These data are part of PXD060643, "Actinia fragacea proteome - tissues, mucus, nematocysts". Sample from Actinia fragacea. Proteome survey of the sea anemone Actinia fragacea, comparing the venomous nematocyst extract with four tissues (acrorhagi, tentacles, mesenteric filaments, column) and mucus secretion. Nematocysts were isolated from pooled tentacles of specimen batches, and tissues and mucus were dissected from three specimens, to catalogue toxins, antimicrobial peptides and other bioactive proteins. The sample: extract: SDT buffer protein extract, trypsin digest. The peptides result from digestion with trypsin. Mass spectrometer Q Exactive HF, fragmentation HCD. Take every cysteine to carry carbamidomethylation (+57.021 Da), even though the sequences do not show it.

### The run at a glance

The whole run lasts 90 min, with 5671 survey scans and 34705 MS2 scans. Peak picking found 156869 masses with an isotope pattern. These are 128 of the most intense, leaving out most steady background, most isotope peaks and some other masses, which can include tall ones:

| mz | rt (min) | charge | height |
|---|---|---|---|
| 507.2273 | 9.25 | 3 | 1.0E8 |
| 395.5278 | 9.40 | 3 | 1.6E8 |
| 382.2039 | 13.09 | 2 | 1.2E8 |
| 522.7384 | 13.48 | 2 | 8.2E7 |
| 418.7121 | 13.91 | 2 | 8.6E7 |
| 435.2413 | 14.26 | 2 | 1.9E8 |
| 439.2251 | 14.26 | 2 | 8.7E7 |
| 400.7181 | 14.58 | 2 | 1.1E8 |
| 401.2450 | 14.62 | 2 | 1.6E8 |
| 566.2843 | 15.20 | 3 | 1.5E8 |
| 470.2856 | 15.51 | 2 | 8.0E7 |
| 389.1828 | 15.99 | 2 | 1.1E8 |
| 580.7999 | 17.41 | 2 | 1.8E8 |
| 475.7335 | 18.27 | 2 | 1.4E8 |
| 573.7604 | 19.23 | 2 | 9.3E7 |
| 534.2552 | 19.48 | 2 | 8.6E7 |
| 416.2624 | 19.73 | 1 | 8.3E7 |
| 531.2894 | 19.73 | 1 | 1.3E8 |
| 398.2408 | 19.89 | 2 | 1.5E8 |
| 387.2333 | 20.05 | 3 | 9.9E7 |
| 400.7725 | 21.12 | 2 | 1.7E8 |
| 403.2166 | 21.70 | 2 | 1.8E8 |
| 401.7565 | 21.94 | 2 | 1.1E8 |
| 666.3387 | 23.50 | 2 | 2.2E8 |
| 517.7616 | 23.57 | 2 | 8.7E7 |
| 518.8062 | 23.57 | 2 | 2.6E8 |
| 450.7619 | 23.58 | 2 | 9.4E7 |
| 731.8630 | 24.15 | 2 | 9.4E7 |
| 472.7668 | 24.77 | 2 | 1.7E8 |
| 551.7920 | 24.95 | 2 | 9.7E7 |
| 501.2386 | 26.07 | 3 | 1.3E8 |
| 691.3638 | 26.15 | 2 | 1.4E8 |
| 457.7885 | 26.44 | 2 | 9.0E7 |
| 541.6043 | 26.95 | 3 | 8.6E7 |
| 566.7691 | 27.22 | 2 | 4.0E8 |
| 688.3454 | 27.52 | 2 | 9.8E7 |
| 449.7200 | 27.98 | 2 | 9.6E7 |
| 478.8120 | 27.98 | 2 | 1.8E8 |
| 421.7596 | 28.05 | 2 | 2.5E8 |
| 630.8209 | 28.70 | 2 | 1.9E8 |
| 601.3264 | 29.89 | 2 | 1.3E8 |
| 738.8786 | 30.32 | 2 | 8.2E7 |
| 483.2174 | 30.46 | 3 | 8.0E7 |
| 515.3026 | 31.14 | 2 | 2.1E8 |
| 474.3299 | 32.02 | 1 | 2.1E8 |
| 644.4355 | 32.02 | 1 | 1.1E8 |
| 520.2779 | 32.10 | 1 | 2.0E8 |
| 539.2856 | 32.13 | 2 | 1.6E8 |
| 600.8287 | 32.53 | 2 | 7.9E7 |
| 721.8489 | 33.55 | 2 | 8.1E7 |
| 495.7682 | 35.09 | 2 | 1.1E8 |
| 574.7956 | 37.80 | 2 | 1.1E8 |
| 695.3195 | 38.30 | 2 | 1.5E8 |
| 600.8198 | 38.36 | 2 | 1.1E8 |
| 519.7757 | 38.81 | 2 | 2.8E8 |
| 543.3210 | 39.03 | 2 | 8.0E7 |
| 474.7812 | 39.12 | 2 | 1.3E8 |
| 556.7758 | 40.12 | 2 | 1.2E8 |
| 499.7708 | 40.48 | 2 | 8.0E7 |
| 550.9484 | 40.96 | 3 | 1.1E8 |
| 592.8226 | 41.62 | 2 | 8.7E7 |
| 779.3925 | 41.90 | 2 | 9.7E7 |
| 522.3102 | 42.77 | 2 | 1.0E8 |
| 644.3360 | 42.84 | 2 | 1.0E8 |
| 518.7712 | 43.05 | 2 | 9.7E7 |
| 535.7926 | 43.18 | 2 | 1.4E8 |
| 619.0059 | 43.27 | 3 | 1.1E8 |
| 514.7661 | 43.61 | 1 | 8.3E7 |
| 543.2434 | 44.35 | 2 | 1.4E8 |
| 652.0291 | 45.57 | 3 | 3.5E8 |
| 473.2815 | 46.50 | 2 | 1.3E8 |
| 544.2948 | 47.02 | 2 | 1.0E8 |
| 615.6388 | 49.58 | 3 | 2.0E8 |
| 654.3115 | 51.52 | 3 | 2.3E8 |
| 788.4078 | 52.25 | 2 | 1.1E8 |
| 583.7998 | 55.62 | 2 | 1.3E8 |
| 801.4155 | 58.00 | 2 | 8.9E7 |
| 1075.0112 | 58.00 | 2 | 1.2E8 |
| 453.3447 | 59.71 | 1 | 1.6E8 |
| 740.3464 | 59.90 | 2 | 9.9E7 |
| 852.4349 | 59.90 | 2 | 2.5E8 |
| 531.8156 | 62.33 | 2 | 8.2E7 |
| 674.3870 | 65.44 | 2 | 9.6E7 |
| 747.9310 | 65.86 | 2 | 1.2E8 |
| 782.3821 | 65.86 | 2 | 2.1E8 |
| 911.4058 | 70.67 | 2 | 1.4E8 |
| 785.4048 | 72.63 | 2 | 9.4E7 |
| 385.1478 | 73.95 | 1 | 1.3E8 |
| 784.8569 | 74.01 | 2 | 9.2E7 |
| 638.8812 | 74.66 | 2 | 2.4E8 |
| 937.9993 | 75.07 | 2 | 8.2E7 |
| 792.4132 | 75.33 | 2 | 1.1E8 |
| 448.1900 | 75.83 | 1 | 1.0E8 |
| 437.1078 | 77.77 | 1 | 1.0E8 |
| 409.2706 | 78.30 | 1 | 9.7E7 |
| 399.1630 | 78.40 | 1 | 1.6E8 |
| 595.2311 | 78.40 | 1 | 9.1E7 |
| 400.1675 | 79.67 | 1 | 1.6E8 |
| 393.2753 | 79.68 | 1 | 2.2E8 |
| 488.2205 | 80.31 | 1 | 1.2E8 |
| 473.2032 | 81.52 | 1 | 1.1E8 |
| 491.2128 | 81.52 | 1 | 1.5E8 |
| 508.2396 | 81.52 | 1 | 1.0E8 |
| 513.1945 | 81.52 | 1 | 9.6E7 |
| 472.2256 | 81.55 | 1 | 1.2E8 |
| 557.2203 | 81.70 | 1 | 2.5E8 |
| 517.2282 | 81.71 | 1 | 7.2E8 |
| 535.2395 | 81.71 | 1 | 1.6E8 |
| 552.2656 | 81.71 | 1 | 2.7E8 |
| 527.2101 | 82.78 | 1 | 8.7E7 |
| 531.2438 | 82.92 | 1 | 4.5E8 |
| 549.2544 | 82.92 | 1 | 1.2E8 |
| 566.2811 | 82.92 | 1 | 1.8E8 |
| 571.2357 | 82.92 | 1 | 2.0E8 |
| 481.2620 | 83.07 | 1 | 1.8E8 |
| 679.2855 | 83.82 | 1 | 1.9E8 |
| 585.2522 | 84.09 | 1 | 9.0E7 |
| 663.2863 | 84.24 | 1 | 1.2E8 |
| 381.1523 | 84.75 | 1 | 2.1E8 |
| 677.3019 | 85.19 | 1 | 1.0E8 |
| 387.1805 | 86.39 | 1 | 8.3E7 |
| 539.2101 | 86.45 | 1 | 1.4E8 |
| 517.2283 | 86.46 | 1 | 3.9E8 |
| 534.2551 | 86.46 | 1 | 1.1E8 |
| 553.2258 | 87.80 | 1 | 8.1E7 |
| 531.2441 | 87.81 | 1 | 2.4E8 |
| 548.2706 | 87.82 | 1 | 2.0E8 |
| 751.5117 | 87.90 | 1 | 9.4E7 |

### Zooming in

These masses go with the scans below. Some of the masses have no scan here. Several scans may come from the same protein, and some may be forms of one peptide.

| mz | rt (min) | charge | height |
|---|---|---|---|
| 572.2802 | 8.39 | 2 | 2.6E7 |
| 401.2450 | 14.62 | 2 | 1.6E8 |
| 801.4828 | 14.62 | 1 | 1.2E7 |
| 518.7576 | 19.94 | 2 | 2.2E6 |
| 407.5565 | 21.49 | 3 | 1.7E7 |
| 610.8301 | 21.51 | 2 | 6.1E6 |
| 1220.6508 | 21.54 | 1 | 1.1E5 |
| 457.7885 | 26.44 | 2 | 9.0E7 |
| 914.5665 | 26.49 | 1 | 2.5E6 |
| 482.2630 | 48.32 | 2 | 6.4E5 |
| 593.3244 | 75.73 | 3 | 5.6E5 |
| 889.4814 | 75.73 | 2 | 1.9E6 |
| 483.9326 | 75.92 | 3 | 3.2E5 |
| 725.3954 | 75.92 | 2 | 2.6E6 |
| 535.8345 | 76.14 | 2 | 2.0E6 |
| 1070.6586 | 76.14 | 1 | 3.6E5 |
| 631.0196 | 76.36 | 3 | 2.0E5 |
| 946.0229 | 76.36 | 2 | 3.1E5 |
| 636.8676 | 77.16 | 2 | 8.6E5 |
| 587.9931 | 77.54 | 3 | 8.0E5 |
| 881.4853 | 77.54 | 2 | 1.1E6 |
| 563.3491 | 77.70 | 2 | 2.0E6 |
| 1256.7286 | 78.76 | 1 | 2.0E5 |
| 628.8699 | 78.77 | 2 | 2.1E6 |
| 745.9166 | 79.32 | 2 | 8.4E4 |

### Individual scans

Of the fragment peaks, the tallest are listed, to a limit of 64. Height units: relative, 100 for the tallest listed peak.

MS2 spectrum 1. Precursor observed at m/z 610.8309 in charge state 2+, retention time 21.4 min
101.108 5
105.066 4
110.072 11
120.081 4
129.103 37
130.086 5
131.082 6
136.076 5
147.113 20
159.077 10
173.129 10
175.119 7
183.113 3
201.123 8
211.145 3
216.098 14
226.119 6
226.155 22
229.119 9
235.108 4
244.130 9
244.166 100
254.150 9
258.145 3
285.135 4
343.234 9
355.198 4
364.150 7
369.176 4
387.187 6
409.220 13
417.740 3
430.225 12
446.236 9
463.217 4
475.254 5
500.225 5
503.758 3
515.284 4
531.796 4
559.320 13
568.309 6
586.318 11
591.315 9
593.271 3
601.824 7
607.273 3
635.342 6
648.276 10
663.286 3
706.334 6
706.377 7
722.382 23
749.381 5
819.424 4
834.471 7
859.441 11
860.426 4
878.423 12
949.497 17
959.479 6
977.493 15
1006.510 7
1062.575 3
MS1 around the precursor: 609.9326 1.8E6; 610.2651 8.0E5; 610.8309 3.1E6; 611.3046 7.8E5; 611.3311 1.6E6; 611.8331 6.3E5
Suggested sequence: GTIDKAYEVPK 99%
Peak annotations: 101.108: imm. K, 129.103: y1-H2O, 130.086: y1-NH3, 131.082: a2, 136.076: imm. Y, 147.113: y1, 159.077: b2, 201.123: internal-ID-CO, 226.155: y2-H2O, 229.119: internal-ID, 235.108: internal-AY, 244.130: internal-DK, 244.166: y2, 254.150: b3-H2O, 258.145: b5^2, 343.234: y3, 364.150: internal-AYE, 369.176: b4-H2O, 387.187: b4, 417.740: y7^2, 463.217: internal-AYEV, 475.254: y8^2, 515.284: b5, 531.796: y9^2, 568.309: b6-H2O, 586.318: b6, 601.824: precursor-H2O^2, 635.342: y5, 706.377: y6, 749.381: b7, 834.471: y7, 878.423: b8, 949.497: y8, 959.479: b9-H2O, 977.493: b9, 1062.575: y9

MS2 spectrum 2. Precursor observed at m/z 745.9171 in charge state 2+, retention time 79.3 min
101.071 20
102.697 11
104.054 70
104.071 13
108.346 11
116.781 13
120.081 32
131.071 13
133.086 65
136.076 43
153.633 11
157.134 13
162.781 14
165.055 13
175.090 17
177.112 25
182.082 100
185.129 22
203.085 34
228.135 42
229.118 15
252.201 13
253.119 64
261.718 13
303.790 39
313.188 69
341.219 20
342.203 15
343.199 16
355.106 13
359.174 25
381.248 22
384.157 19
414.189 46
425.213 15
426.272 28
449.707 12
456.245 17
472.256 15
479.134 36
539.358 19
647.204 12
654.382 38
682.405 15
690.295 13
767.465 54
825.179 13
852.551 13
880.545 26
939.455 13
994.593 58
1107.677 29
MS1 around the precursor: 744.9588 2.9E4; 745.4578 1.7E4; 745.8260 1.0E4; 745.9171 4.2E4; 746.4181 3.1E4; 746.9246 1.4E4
Suggested sequence: IAQILDLINLMAY 99%
Peak annotations: 101.071: imm. Q, 104.054: imm. M, 136.076: imm. Y, 157.134: a2, 175.090: internal-MA-CO, 182.082: y1, 185.129: b2, 203.085: internal-MA, 228.135: internal-IN, 229.118: internal-LD, 253.119: y2, 313.188: b3, 341.219: internal-LIN, 342.203: internal-ILD, 359.174: internal-NLM, 384.157: y3, 426.272: b4, 456.245: internal-DLIN, 472.256: internal-INLM, 539.358: b5, 654.382: b6, 767.465: b7, 852.551: a8, 880.545: b8, 994.593: b9, 1107.677: b10

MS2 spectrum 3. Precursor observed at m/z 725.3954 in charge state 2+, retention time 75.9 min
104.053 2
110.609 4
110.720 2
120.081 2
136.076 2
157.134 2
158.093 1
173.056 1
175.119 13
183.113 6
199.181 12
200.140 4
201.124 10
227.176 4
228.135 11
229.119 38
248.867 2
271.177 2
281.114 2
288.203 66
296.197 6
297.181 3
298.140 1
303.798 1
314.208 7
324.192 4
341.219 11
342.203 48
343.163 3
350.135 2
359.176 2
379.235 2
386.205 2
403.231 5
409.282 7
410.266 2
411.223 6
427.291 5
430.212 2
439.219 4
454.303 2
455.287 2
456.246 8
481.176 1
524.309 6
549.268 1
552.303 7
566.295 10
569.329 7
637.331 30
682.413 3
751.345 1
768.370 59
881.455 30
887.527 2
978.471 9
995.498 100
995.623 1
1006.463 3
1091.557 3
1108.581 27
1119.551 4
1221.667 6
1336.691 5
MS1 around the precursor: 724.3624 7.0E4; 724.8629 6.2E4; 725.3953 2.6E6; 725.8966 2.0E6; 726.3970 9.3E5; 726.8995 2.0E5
Suggested sequence: LDLINLMAYDLR 99%
Peak annotations: 104.053: imm. M, 136.076: imm. Y, 158.093: y1-NH3, 175.119: y1, 199.181: internal-LI-CO, 200.140: internal-IN-CO, 201.124: a2, 227.176: internal-LI, 228.135: internal-IN, 229.119: b2, 271.177: y2-NH3, 288.203: y2, 314.208: a3, 324.192: b3-H2O, 341.219: internal-LIN, 342.203: b3, 350.135: internal-AYD, 359.176: internal-NLM, 386.205: y3-NH3, 403.231: y3, 427.291: a4, 430.212: internal-NLMA, 454.303: internal-LINL, 455.287: b4, 456.246: internal-DLIN, 481.176: internal-MAYD, 549.268: y4-NH3, 552.303: b5-NH3, 566.295: y4, 569.329: b5, 637.331: y5, 682.413: b6, 751.345: y6-NH3, 768.370: y6, 881.455: y7, 978.471: y8-NH3, 995.498: y8, 1091.557: y9-NH3, 1108.581: y9, 1221.667: y10, 1336.691: y11

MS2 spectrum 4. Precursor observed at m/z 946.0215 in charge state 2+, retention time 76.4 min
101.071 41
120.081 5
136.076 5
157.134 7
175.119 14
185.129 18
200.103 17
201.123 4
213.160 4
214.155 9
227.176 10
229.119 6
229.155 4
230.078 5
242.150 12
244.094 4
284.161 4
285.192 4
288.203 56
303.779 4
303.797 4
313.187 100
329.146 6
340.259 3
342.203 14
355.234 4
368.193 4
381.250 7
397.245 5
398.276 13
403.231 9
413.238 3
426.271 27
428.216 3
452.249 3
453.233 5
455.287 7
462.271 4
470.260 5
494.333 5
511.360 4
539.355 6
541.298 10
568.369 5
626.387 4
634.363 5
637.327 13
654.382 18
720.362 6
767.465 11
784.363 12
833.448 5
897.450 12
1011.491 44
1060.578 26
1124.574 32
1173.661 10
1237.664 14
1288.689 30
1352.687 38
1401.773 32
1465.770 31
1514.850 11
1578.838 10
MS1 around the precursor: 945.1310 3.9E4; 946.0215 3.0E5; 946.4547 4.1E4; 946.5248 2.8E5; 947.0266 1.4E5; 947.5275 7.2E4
Relative to scan 2, the neutral mass is about 400.21 Da heavier. Recurring here: that scan's b2, b3, b4, b5, b6 and b7. Moved by the same mass: that scan's y3 to 784.363 (y6 here).
Suggested sequence: IAQILDLINLM[Oxidation]AYDLR 99%
Peak annotations: 101.071: imm. Q, 136.076: imm. Y, 157.134: a2, 175.119: y1, 185.129: b2, 200.103: internal-AQ, 201.123: internal-LD-CO, 214.155: internal-QI-CO, 227.176: internal-IL, 229.119: internal-LD, 242.150: internal-QI, 285.192: a3, 288.203: y2, 313.187: b3, 342.203: internal-ILD, 355.234: internal-QIL, 398.276: a4, 403.231: y3, 426.271: b4, 455.287: internal-ILDL, 470.260: internal-QILD, 511.360: a5, 539.355: b5, 626.387: a6, 637.327: y5, 654.382: b6, 720.362: y6-CH4SO, 767.465: b7, 784.363: y6, 833.448: y7-CH4SO, 897.450: y7, 1011.491: y8, 1060.578: y9-CH4SO, 1124.574: y9, 1173.661: y10-CH4SO, 1237.664: y10, 1288.689: y11-CH4SO, 1352.687: y11, 1401.773: y12-CH4SO, 1465.770: y12, 1514.850: y13-CH4SO

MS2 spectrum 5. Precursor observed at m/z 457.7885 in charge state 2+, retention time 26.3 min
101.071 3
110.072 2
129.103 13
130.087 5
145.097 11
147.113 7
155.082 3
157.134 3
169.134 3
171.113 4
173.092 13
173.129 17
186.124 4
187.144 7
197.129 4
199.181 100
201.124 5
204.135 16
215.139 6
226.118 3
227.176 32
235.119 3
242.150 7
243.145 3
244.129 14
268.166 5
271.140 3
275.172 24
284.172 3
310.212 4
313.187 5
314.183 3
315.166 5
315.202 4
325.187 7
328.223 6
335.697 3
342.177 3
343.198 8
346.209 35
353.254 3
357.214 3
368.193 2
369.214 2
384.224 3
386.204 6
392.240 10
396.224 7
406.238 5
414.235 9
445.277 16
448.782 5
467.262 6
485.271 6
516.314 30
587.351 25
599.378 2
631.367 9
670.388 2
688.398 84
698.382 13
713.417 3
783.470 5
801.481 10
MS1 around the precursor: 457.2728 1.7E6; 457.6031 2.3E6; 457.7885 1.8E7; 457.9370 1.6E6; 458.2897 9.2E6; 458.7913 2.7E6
Suggested sequence: LLTAAVAAGK 99%
Peak annotations: 129.103: y1-H2O, 130.087: y1-NH3, 145.097: internal-TA-CO, 147.113: y1, 155.082: internal-TA-H2O, 171.113: internal-AV, 173.092: internal-TA, 186.124: y2-H2O, 187.144: internal-LT-CO, 197.129: internal-LT-H2O, 199.181: a2, 204.135: y2, 215.139: internal-LT, 226.118: internal-TAA-H2O, 227.176: b2, 242.150: internal-AAV, 244.129: internal-TAA, 275.172: y3, 310.212: b3-H2O, 313.187: internal-AAVA, 328.223: b3, 335.697: y8-H2O^2, 343.198: internal-TAAV, 346.209: y4, 357.214: internal-LTAA, 392.240: y9-H2O^2, 445.277: y5, 448.782: precursor-H2O^2, 516.314: y6, 587.351: y7, 670.388: y8-H2O, 688.398: y8, 783.470: y9-H2O, 801.481: y9

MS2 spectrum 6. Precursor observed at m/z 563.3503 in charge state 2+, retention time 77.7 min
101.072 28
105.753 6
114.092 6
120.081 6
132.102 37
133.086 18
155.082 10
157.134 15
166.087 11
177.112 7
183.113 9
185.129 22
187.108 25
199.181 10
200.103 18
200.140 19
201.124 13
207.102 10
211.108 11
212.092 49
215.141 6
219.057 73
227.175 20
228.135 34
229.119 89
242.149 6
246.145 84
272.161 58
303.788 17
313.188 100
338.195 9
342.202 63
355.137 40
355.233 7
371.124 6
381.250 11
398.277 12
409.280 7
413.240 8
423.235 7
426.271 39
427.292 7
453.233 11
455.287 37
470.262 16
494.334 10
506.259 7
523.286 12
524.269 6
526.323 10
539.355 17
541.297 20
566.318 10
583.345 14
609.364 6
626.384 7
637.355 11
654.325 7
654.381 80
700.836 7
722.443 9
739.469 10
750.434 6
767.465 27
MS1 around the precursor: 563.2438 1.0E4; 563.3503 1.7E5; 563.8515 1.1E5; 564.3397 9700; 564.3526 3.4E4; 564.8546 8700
Against scan 2, the neutral mass is about 365.13 Da lighter. Recurring here: scan 2's b2, b3, b4, b5, b6 and b7.
Suggested sequence: IAQILDLINL 99%
Peak annotations: 101.072: imm. Q, 114.092: y1-H2O, 132.102: y1, 157.134: a2, 185.129: b2, 199.181: internal-IL-CO, 200.103: internal-AQ, 227.175: internal-IL, 228.135: y2-H2O, 229.119: y2-NH3, 242.149: internal-QI, 246.145: y2, 313.188: b3, 342.202: y3-NH3, 355.233: internal-QIL, 398.277: a4, 426.271: b4, 455.287: y4-NH3, 470.262: internal-QILD, 539.355: b5, 626.384: a6, 637.355: b6-NH3, 654.381: b6, 739.469: a7, 750.434: b7-NH3, 767.465: b7

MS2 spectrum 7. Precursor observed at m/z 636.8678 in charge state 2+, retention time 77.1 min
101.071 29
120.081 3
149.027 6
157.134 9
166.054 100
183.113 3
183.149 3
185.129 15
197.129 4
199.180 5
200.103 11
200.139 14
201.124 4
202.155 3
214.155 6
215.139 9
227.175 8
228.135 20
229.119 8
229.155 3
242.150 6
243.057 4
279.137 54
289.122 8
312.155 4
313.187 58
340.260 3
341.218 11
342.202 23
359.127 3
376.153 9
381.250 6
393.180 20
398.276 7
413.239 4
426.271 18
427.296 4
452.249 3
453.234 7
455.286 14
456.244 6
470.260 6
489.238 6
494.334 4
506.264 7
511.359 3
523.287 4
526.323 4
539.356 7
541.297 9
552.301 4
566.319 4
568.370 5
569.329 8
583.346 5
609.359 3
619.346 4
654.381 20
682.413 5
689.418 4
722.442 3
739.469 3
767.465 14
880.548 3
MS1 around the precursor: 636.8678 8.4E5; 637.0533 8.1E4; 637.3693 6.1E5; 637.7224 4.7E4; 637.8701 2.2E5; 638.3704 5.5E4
Relative to scan 4, this peptide measures about 618.31 Da lighter. Recurring here: scan 4's b2, b3, b4, b5, b6 and b7. Shifted by that mass: that scan's y6 to 166.054 (y1 here), y7 to 279.137 (y2 here), y8 to 393.180 (y3 here), y9 to 506.264 (y4 here), y10 to 619.346 (y5 here).
Suggested sequence: IAQILDLINLM[Oxidation] 99%
Peak annotations: 101.071: imm. Q, 157.134: a2, 166.054: y1, 185.129: b2, 199.180: internal-IL-CO, 200.103: internal-AQ, 200.139: internal-IN-CO, 201.124: internal-LD-CO, 214.155: internal-QI-CO, 215.139: y2-CH4SO, 227.175: internal-IL, 228.135: internal-IN, 229.119: internal-LD, 242.150: internal-QI, 279.137: y2, 313.187: b3, 341.218: internal-LIN, 342.202: internal-ILD, 376.153: y3-NH3, 393.180: y3, 398.276: a4, 426.271: b4, 455.286: internal-ILDL, 456.244: internal-DLIN, 470.260: internal-QILD, 489.238: y4-NH3, 506.264: y4, 511.359: a5, 539.356: b5, 619.346: y5, 654.381: b6, 739.469: a7, 767.465: b7, 880.548: b8

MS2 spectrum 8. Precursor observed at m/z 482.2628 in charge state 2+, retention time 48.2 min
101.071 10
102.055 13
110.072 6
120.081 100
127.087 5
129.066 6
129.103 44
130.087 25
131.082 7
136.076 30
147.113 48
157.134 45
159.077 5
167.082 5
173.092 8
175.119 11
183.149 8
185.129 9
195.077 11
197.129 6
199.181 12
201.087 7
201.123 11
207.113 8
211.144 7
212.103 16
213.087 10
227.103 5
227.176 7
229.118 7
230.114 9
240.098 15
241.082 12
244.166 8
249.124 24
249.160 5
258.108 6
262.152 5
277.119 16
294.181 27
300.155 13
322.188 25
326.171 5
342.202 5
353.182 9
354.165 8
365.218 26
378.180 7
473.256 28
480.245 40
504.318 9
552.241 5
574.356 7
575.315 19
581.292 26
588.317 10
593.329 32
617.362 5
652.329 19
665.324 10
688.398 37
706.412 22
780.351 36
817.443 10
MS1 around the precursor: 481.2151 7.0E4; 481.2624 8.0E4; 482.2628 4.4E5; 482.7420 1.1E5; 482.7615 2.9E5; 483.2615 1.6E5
Suggested sequence: QELLDAFK 99%
Peak annotations: 101.071: a1, 102.055: imm. E, 120.081: imm. F, 129.103: y1-H2O, 130.087: y1-NH3, 147.113: y1, 199.181: internal-LL-CO, 201.123: internal-LD-CO, 227.176: internal-LL, 229.118: internal-LD, 230.114: a2, 240.098: b2-H2O, 241.082: b2-NH3, 258.108: b2, 294.181: y2, 300.155: internal-LDA, 342.202: internal-LLD, 353.182: b3-H2O, 354.165: b3-NH3, 365.218: y3, 473.256: precursor-H2O^2, 480.245: y4, 575.315: y5-H2O, 581.292: b5-H2O, 593.329: y5, 652.329: b6-H2O, 688.398: y6-H2O, 706.412: y6, 817.443: y7-H2O

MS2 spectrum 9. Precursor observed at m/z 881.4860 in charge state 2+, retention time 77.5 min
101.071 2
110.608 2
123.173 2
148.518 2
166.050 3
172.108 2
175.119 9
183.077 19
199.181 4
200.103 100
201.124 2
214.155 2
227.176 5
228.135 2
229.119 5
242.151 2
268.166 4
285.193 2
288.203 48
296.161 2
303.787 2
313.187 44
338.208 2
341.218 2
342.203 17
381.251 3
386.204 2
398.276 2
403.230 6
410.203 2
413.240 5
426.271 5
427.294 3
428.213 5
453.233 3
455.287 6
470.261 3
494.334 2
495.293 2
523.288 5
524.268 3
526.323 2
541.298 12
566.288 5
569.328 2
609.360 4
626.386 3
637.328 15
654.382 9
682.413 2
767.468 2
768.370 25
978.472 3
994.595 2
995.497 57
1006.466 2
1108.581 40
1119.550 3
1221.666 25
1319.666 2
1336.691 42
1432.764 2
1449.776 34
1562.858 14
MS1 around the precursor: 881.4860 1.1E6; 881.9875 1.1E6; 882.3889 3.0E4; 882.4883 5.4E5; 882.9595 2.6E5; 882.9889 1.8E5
Compared with scan 3, the neutral mass is about 312.18 Da heavier. Recurring here: that scan's y3, y4, y5, y6, y8, y9, y10 and y11. Moved by the same mass: that scan's b2 to 541.298 (b5 here), b3 to 654.382 (b6 here), b4 to 767.468 (b7 here), b6 to 994.595 (b9 here).
Suggested sequence: AQILDLINLMAYDLR 99%
Peak annotations: 101.071: imm. Q, 172.108: a2, 175.119: y1, 183.077: b2-NH3, 199.181: internal-IL-CO, 200.103: b2, 201.124: internal-LD-CO, 214.155: internal-QI-CO, 227.176: internal-IL, 228.135: internal-IN, 229.119: internal-LD, 242.151: internal-QI, 285.193: a3, 288.203: y2, 296.161: b3-NH3, 313.187: b3, 341.218: internal-LIN, 342.203: internal-ILD, 386.204: y3-NH3, 398.276: a4, 403.230: y3, 426.271: b4, 455.287: internal-ILDL, 470.261: internal-QILD, 523.288: b5-H2O, 524.268: b5-NH3, 541.298: b5, 566.288: y4, 626.386: a6, 637.328: y5, 654.382: b6, 767.468: b7, 768.370: y6, 978.472: y8-NH3, 994.595: b9, 995.497: y8, 1108.581: y9, 1221.666: y10, 1319.666: y11-NH3, 1336.691: y11, 1449.776: y12, 1562.858: y13

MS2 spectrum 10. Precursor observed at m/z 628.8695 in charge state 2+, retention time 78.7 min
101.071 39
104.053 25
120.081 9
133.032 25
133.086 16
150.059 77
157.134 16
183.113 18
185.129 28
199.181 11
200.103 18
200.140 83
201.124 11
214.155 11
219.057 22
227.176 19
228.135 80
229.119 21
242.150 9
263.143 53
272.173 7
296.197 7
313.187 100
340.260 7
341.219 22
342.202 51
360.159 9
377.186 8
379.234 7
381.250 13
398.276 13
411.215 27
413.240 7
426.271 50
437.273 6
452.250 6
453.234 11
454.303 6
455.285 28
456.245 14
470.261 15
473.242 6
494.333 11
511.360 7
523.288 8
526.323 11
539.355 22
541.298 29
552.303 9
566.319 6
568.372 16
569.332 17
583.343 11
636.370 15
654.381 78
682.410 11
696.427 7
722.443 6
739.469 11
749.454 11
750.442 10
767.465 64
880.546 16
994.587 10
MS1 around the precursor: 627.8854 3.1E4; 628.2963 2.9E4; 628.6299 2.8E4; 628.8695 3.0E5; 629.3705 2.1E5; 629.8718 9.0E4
Relative to scan 7, the neutral mass is about 16.00 Da lighter. Recurring here: that scan's b2, b3, b4, b5, b6, b7 and b8. Moved by the same mass: that scan's y1 to 150.059, y2 to 263.143, y3 to 377.186.
Suggested sequence: IAQILDLINLM 99%
Peak annotations: 101.071: imm. Q, 104.053: imm. M, 150.059: y1, 157.134: a2, 185.129: b2, 199.181: internal-IL-CO, 200.103: internal-AQ, 200.140: internal-IN-CO, 201.124: internal-LD-CO, 214.155: internal-QI-CO, 227.176: internal-IL, 228.135: internal-IN, 229.119: internal-LD, 242.150: internal-QI, 263.143: y2, 313.187: b3, 341.219: internal-LIN, 342.202: internal-ILD, 360.159: y3-NH3, 377.186: y3, 398.276: a4, 426.271: b4, 454.303: internal-LINL, 455.285: internal-ILDL, 456.245: internal-DLIN, 470.261: internal-QILD, 473.242: y4-NH3, 511.360: a5, 539.355: b5, 636.370: b6-H2O, 654.381: b6, 739.469: a7, 749.454: b7-H2O, 750.442: b7-NH3, 767.465: b7, 880.546: b8, 994.587: b9

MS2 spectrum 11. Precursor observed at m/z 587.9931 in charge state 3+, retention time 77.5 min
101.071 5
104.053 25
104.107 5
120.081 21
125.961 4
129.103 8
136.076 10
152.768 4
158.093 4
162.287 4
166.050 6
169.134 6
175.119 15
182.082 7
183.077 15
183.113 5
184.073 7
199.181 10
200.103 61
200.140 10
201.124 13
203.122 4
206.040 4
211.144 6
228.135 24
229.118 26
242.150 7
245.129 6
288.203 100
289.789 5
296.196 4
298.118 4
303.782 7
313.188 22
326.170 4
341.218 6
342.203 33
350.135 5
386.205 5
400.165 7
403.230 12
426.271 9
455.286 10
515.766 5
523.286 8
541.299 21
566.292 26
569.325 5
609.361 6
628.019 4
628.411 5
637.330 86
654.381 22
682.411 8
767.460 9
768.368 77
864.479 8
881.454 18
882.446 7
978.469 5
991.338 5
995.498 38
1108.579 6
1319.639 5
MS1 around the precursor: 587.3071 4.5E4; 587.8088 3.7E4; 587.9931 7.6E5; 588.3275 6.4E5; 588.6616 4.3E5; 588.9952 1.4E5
Same neutral mass as scan 9, at another charge and at about the same time. The peaks in common include scan 9's y1, y2, y3, y4, y5, y6, y8 and y9.
Suggested sequence: AQILDLINLMAYDLR 99%
Peak annotations: 101.071: imm. Q, 104.053: imm. M, 136.076: imm. Y, 158.093: y1-NH3, 175.119: y1, 183.077: b2-NH3, 200.103: b2, 200.140: internal-IN-CO, 201.124: internal-LD-CO, 228.135: internal-IN, 229.118: internal-LD, 242.150: internal-QI, 288.203: y2, 313.188: b3, 341.218: internal-LIN, 342.203: internal-ILD, 350.135: internal-AYD, 386.205: y3-NH3, 403.230: y3, 426.271: b4, 455.286: internal-ILDL, 523.286: b5-H2O, 541.299: b5, 566.292: y4, 637.330: y5, 654.381: b6, 767.460: b7, 768.368: y6, 864.479: b8-NH3, 881.454: y7, 978.469: y8-NH3, 995.498: y8, 1108.579: y9

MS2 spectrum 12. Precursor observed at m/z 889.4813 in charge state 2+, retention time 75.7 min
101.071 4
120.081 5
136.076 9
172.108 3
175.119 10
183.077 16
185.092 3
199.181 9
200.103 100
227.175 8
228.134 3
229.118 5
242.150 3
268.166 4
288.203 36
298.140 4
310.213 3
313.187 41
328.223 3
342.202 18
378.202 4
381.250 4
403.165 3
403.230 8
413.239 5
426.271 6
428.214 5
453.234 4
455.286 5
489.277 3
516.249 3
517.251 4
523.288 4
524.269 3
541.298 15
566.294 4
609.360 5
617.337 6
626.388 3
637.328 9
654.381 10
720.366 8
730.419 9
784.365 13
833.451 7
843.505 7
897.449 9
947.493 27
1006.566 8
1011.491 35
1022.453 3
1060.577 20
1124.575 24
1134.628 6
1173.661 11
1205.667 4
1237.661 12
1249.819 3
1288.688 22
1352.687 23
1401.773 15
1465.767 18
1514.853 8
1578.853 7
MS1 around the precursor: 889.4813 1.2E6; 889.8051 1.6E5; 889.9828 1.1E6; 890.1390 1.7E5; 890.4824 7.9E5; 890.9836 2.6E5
Against scan 11, the neutral mass is about 15.99 Da heavier. Shared peaks include scan 11's b4, b5, b6, y1, y2, y3, y4 and y5. Moved by the same mass: that scan's y6 to 784.365, y7 to 897.449, y8 to 1011.491, y9 to 1124.575.
Suggested sequence: AQILDLINLM[Oxidation]AYDLR 99%
Peak annotations: 101.071: imm. Q, 136.076: imm. Y, 172.108: a2, 175.119: y1, 183.077: b2-NH3, 199.181: internal-IL-CO, 200.103: b2, 227.175: internal-IL, 228.134: internal-IN, 229.118: internal-LD, 242.150: internal-QI, 288.203: y2, 313.187: b3, 342.202: internal-ILD, 403.230: y3, 426.271: b4, 455.286: internal-ILDL, 523.288: b5-H2O, 524.269: b5-NH3, 541.298: b5, 566.294: y4, 626.388: a6, 637.328: y5, 654.381: b6, 720.366: y6-CH4SO, 784.365: y6, 833.451: y7-CH4SO, 897.449: y7, 947.493: y8-CH4SO, 1011.491: y8, 1060.577: y9-CH4SO, 1124.575: y9, 1173.661: y10-CH4SO, 1237.661: y10, 1288.688: y11-CH4SO, 1352.687: y11, 1401.773: y12-CH4SO, 1465.767: y12, 1514.853: y13-CH4SO, 1578.853: y13

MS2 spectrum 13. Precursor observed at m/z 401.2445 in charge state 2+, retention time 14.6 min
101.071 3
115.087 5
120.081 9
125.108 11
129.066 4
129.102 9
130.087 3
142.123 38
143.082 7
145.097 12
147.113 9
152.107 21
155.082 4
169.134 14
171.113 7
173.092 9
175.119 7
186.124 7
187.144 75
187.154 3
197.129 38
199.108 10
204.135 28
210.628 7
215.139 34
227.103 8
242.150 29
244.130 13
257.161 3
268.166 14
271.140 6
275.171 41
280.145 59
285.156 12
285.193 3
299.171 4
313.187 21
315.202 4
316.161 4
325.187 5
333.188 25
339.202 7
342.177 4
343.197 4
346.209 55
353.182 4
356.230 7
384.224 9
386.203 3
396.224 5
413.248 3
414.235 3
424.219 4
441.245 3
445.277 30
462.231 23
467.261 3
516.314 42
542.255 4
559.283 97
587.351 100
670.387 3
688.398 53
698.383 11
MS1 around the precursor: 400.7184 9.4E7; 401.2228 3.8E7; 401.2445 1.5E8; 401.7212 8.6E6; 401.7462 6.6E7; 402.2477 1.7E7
Compared with scan 5, this peptide measures about 113.09 Da lighter. The peaks in common include scan 5's y1, y2, y3, y4, y5, y6, y7 and y8. Moved by the same mass: scan 5's b3 to 215.139 (b2 here).
Suggested sequence: LTAAVAAGK 99%
Peak annotations: 101.071: internal-AG-CO, 115.087: internal-AA-CO, 129.066: internal-AG, 129.102: y1-H2O, 130.087: y1-NH3, 143.082: internal-AA, 145.097: internal-TA-CO, 147.113: y1, 155.082: internal-TA-H2O, 171.113: internal-AV, 173.092: internal-TA, 186.124: y2-H2O, 187.144: a2, 197.129: b2-H2O, 204.135: y2, 215.139: b2, 242.150: internal-AAV, 244.130: internal-TAA, 257.161: y3-H2O, 268.166: b3-H2O, 275.171: y3, 299.171: internal-VAAG, 313.187: internal-AAVA, 339.202: b4-H2O, 343.197: internal-TAAV, 346.209: y4, 445.277: y5, 516.314: y6, 587.351: y7, 670.387: y8-H2O, 688.398: y8

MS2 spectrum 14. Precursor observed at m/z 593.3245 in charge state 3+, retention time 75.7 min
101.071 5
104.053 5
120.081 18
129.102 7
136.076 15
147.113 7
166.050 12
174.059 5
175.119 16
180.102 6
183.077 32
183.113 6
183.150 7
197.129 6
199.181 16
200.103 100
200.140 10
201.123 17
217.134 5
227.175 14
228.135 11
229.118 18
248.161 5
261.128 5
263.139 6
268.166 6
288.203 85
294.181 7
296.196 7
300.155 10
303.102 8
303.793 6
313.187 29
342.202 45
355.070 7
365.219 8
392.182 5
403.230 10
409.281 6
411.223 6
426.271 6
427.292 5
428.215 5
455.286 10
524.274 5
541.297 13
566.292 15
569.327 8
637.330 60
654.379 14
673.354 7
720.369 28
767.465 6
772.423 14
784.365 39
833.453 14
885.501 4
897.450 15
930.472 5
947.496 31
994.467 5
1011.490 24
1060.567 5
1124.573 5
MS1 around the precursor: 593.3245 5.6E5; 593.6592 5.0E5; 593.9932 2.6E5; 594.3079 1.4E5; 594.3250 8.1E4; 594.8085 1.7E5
Same neutral mass as scan 12, at another charge and at about the same time. Shared peaks include that scan's y2, y3, y4, y5, y6, y7, y8 and y9.
Suggested sequence: AQILDLINLM[Oxidation]AYDLR 99%
Peak annotations: 101.071: imm. Q, 104.053: imm. M, 136.076: imm. Y, 175.119: y1, 183.077: b2-NH3, 199.181: internal-IL-CO, 200.103: b2, 200.140: internal-IN-CO, 201.123: internal-LD-CO, 227.175: internal-IL, 228.135: internal-IN, 229.118: internal-LD, 261.128: internal-LM[Oxidation], 288.203: y2, 313.187: b3, 342.202: internal-ILD, 392.182: internal-YDL, 403.230: y3, 426.271: b4, 455.286: internal-ILDL, 524.274: b5-NH3, 541.297: b5, 566.292: y4, 637.330: y5, 654.379: b6, 720.369: y6-CH4SO, 767.465: b7, 784.365: y6, 833.453: y7-CH4SO, 897.450: y7, 947.496: y8-CH4SO, 994.467: y8-NH3, 1011.490: y8, 1124.573: y9

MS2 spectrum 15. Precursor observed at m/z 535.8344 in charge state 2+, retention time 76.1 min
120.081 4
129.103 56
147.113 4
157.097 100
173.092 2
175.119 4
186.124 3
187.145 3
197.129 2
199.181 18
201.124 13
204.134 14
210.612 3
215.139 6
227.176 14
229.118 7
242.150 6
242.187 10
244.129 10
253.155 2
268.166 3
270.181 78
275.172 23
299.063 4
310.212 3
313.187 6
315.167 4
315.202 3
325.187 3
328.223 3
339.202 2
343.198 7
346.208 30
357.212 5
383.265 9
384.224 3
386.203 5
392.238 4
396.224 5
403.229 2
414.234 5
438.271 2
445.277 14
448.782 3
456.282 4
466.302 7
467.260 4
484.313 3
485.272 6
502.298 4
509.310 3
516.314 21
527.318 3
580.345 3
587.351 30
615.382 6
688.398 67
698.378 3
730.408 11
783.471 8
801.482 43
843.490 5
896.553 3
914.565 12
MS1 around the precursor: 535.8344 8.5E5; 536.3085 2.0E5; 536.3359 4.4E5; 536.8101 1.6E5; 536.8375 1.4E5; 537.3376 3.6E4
Against scan 5, the neutral mass is about 156.09 Da heavier. Shared peaks include that scan's y2, y3, y4, y5, y6, y7, y8 and y9. Shifted by that mass: that scan's b2 to 383.265 (b3 here), b3 to 484.313 (b4 here).
Suggested sequence: [Carbamyl]-LLLTAAVAAGK 85%
Peak annotations: 129.103: a1, 147.113: y1, 157.097: b1, 173.092: internal-TA, 186.124: y2-H2O, 187.145: internal-LT-CO, 197.129: internal-LT-H2O, 199.181: internal-LL-CO, 204.134: y2, 215.139: internal-LT, 227.176: internal-LL, 242.150: internal-AAV, 242.187: a2, 244.129: internal-TAA, 270.181: b2, 275.172: y3, 310.212: internal-LLT-H2O, 313.187: internal-AAVA, 328.223: internal-LLT, 343.198: internal-TAAV, 346.208: y4, 357.212: internal-LTAA, 383.265: b3, 392.238: y9-H2O^2, 445.277: y5, 448.782: y10-H2O^2, 466.302: b4-H2O, 484.313: b4, 516.314: y6, 527.318: precursor-NH3^2, 587.351: y7, 688.398: y8, 783.471: y9-H2O, 801.482: y9, 896.553: y10-H2O, 914.565: y10

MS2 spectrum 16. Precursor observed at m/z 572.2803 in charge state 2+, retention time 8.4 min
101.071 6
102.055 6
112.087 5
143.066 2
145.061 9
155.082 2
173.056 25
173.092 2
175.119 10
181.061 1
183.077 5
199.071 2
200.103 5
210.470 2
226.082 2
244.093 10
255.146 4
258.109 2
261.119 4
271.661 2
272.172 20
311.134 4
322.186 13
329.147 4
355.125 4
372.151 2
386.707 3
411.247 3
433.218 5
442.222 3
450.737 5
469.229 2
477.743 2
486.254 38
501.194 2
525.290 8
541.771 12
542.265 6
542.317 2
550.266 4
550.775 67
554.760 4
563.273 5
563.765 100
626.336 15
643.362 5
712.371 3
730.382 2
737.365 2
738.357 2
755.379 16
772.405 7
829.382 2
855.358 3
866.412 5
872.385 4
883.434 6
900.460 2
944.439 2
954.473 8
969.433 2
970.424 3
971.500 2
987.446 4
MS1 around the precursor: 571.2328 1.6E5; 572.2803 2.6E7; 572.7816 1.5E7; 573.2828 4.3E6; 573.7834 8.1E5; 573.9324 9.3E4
Suggested sequence: [Carbamyl]-EAQETNRPR 90%
Peak annotations: 101.071: imm. Q, 102.055: imm. E, 112.087: imm. R-NH3, 145.061: a1, 173.056: b1, 175.119: y1, 200.103: internal-AQ, 226.082: b2-H2O, 244.093: b2, 255.146: y2-NH3, 258.109: internal-QE, 271.661: y4^2, 272.172: y2, 311.134: internal-AQE-H2O, 322.186: y5^2, 329.147: internal-AQE, 355.125: b3-NH3, 372.151: b3, 386.707: y6^2, 411.247: y3-NH3, 442.222: y7-NH3^2, 450.737: y7^2, 477.743: y8-NH3^2, 486.254: y8^2, 501.194: b4, 525.290: y4-NH3, 542.317: y4, 563.273: precursor-H2O^2, 563.765: precursor-NH3^2, 626.336: y5-NH3, 643.362: y5, 755.379: y6-NH3, 772.405: y6, 855.358: b7-NH3, 872.385: b7, 883.434: y7-NH3, 900.460: y7, 954.473: y8-NH3, 969.433: b8, 971.500: y8

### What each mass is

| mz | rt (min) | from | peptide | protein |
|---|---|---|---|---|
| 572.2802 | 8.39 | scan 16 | [Carbamyl]-EAQETNRPR | Acidic mammalian chitinase-like (A0A6P8J1N3) |
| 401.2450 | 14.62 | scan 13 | LTAAVAAGK | Acidic mammalian chitinase-like (A0A6P8J1N3) |
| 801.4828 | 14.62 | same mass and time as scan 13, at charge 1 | LTAAVAAGK | Acidic mammalian chitinase-like (A0A6P8J1N3) |
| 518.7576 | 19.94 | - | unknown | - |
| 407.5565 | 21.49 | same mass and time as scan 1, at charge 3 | GTIDKAYEVPK | Acidic mammalian chitinase-like (A0A6P8J1N3) |
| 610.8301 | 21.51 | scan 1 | GTIDKAYEVPK | Acidic mammalian chitinase-like (A0A6P8J1N3) |
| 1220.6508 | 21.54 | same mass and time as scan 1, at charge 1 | GTIDKAYEVPK | Acidic mammalian chitinase-like (A0A6P8J1N3) |
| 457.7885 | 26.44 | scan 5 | LLTAAVAAGK | Acidic mammalian chitinase-like (A0A6P8J1N3) |
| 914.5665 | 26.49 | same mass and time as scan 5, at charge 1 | LLTAAVAAGK | Acidic mammalian chitinase-like (A0A6P8J1N3) |
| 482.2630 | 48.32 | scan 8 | QELLDAFK | Acidic mammalian chitinase-like (A0A6P8J1N3) |
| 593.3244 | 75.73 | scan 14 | AQILDLINLM[Oxidation]AYDLR | Acidic mammalian chitinase-like (A0A6P8J1N3) |
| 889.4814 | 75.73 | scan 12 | AQILDLINLM[Oxidation]AYDLR | Acidic mammalian chitinase-like (A0A6P8J1N3) |
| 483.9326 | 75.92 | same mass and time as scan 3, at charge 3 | LDLINLMAYDLR | Acidic mammalian chitinase-like (A0A6P8J1N3) |
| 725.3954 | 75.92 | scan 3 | LDLINLMAYDLR | Acidic mammalian chitinase-like (A0A6P8J1N3) |
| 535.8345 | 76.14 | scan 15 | [Carbamyl]-LLLTAAVAAGK | Acidic mammalian chitinase-like (A0A6P8J1N3) |
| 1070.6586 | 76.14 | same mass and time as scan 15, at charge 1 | [Carbamyl]-LLLTAAVAAGK | Acidic mammalian chitinase-like (A0A6P8J1N3) |
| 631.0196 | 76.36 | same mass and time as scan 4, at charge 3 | IAQILDLINLM[Oxidation]AYDLR | Acidic mammalian chitinase-like (A0A6P8J1N3) |
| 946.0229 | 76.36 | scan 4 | IAQILDLINLM[Oxidation]AYDLR | Acidic mammalian chitinase-like (A0A6P8J1N3) |
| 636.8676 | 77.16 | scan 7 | IAQILDLINLM[Oxidation] | Acidic mammalian chitinase-like (A0A6P8J1N3) |
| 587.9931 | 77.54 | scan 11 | AQILDLINLMAYDLR | Acidic mammalian chitinase-like (A0A6P8J1N3) |
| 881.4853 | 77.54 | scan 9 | AQILDLINLMAYDLR | Acidic mammalian chitinase-like (A0A6P8J1N3) |
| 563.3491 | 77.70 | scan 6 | IAQILDLINL | Acidic mammalian chitinase-like (A0A6P8J1N3) |
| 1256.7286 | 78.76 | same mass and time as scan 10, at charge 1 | IAQILDLINLM | Acidic mammalian chitinase-like (A0A6P8J1N3) |
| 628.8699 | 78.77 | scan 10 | IAQILDLINLM | Acidic mammalian chitinase-like (A0A6P8J1N3) |
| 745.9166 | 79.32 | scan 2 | IAQILDLINLMAY | Acidic mammalian chitinase-like (A0A6P8J1N3) |

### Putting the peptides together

- Scans 1, 2, 3, 4, 5, 6, 7, 8, 9, 10, 11, 12, 13, 14, 15 and 16: 12 peptides of Acidic mammalian chitinase-like (LOC116307680, A0A6P8J1N3, Actinia tenebrosa). These scans cover residues 163-170 and 172-218 of its 453 residues.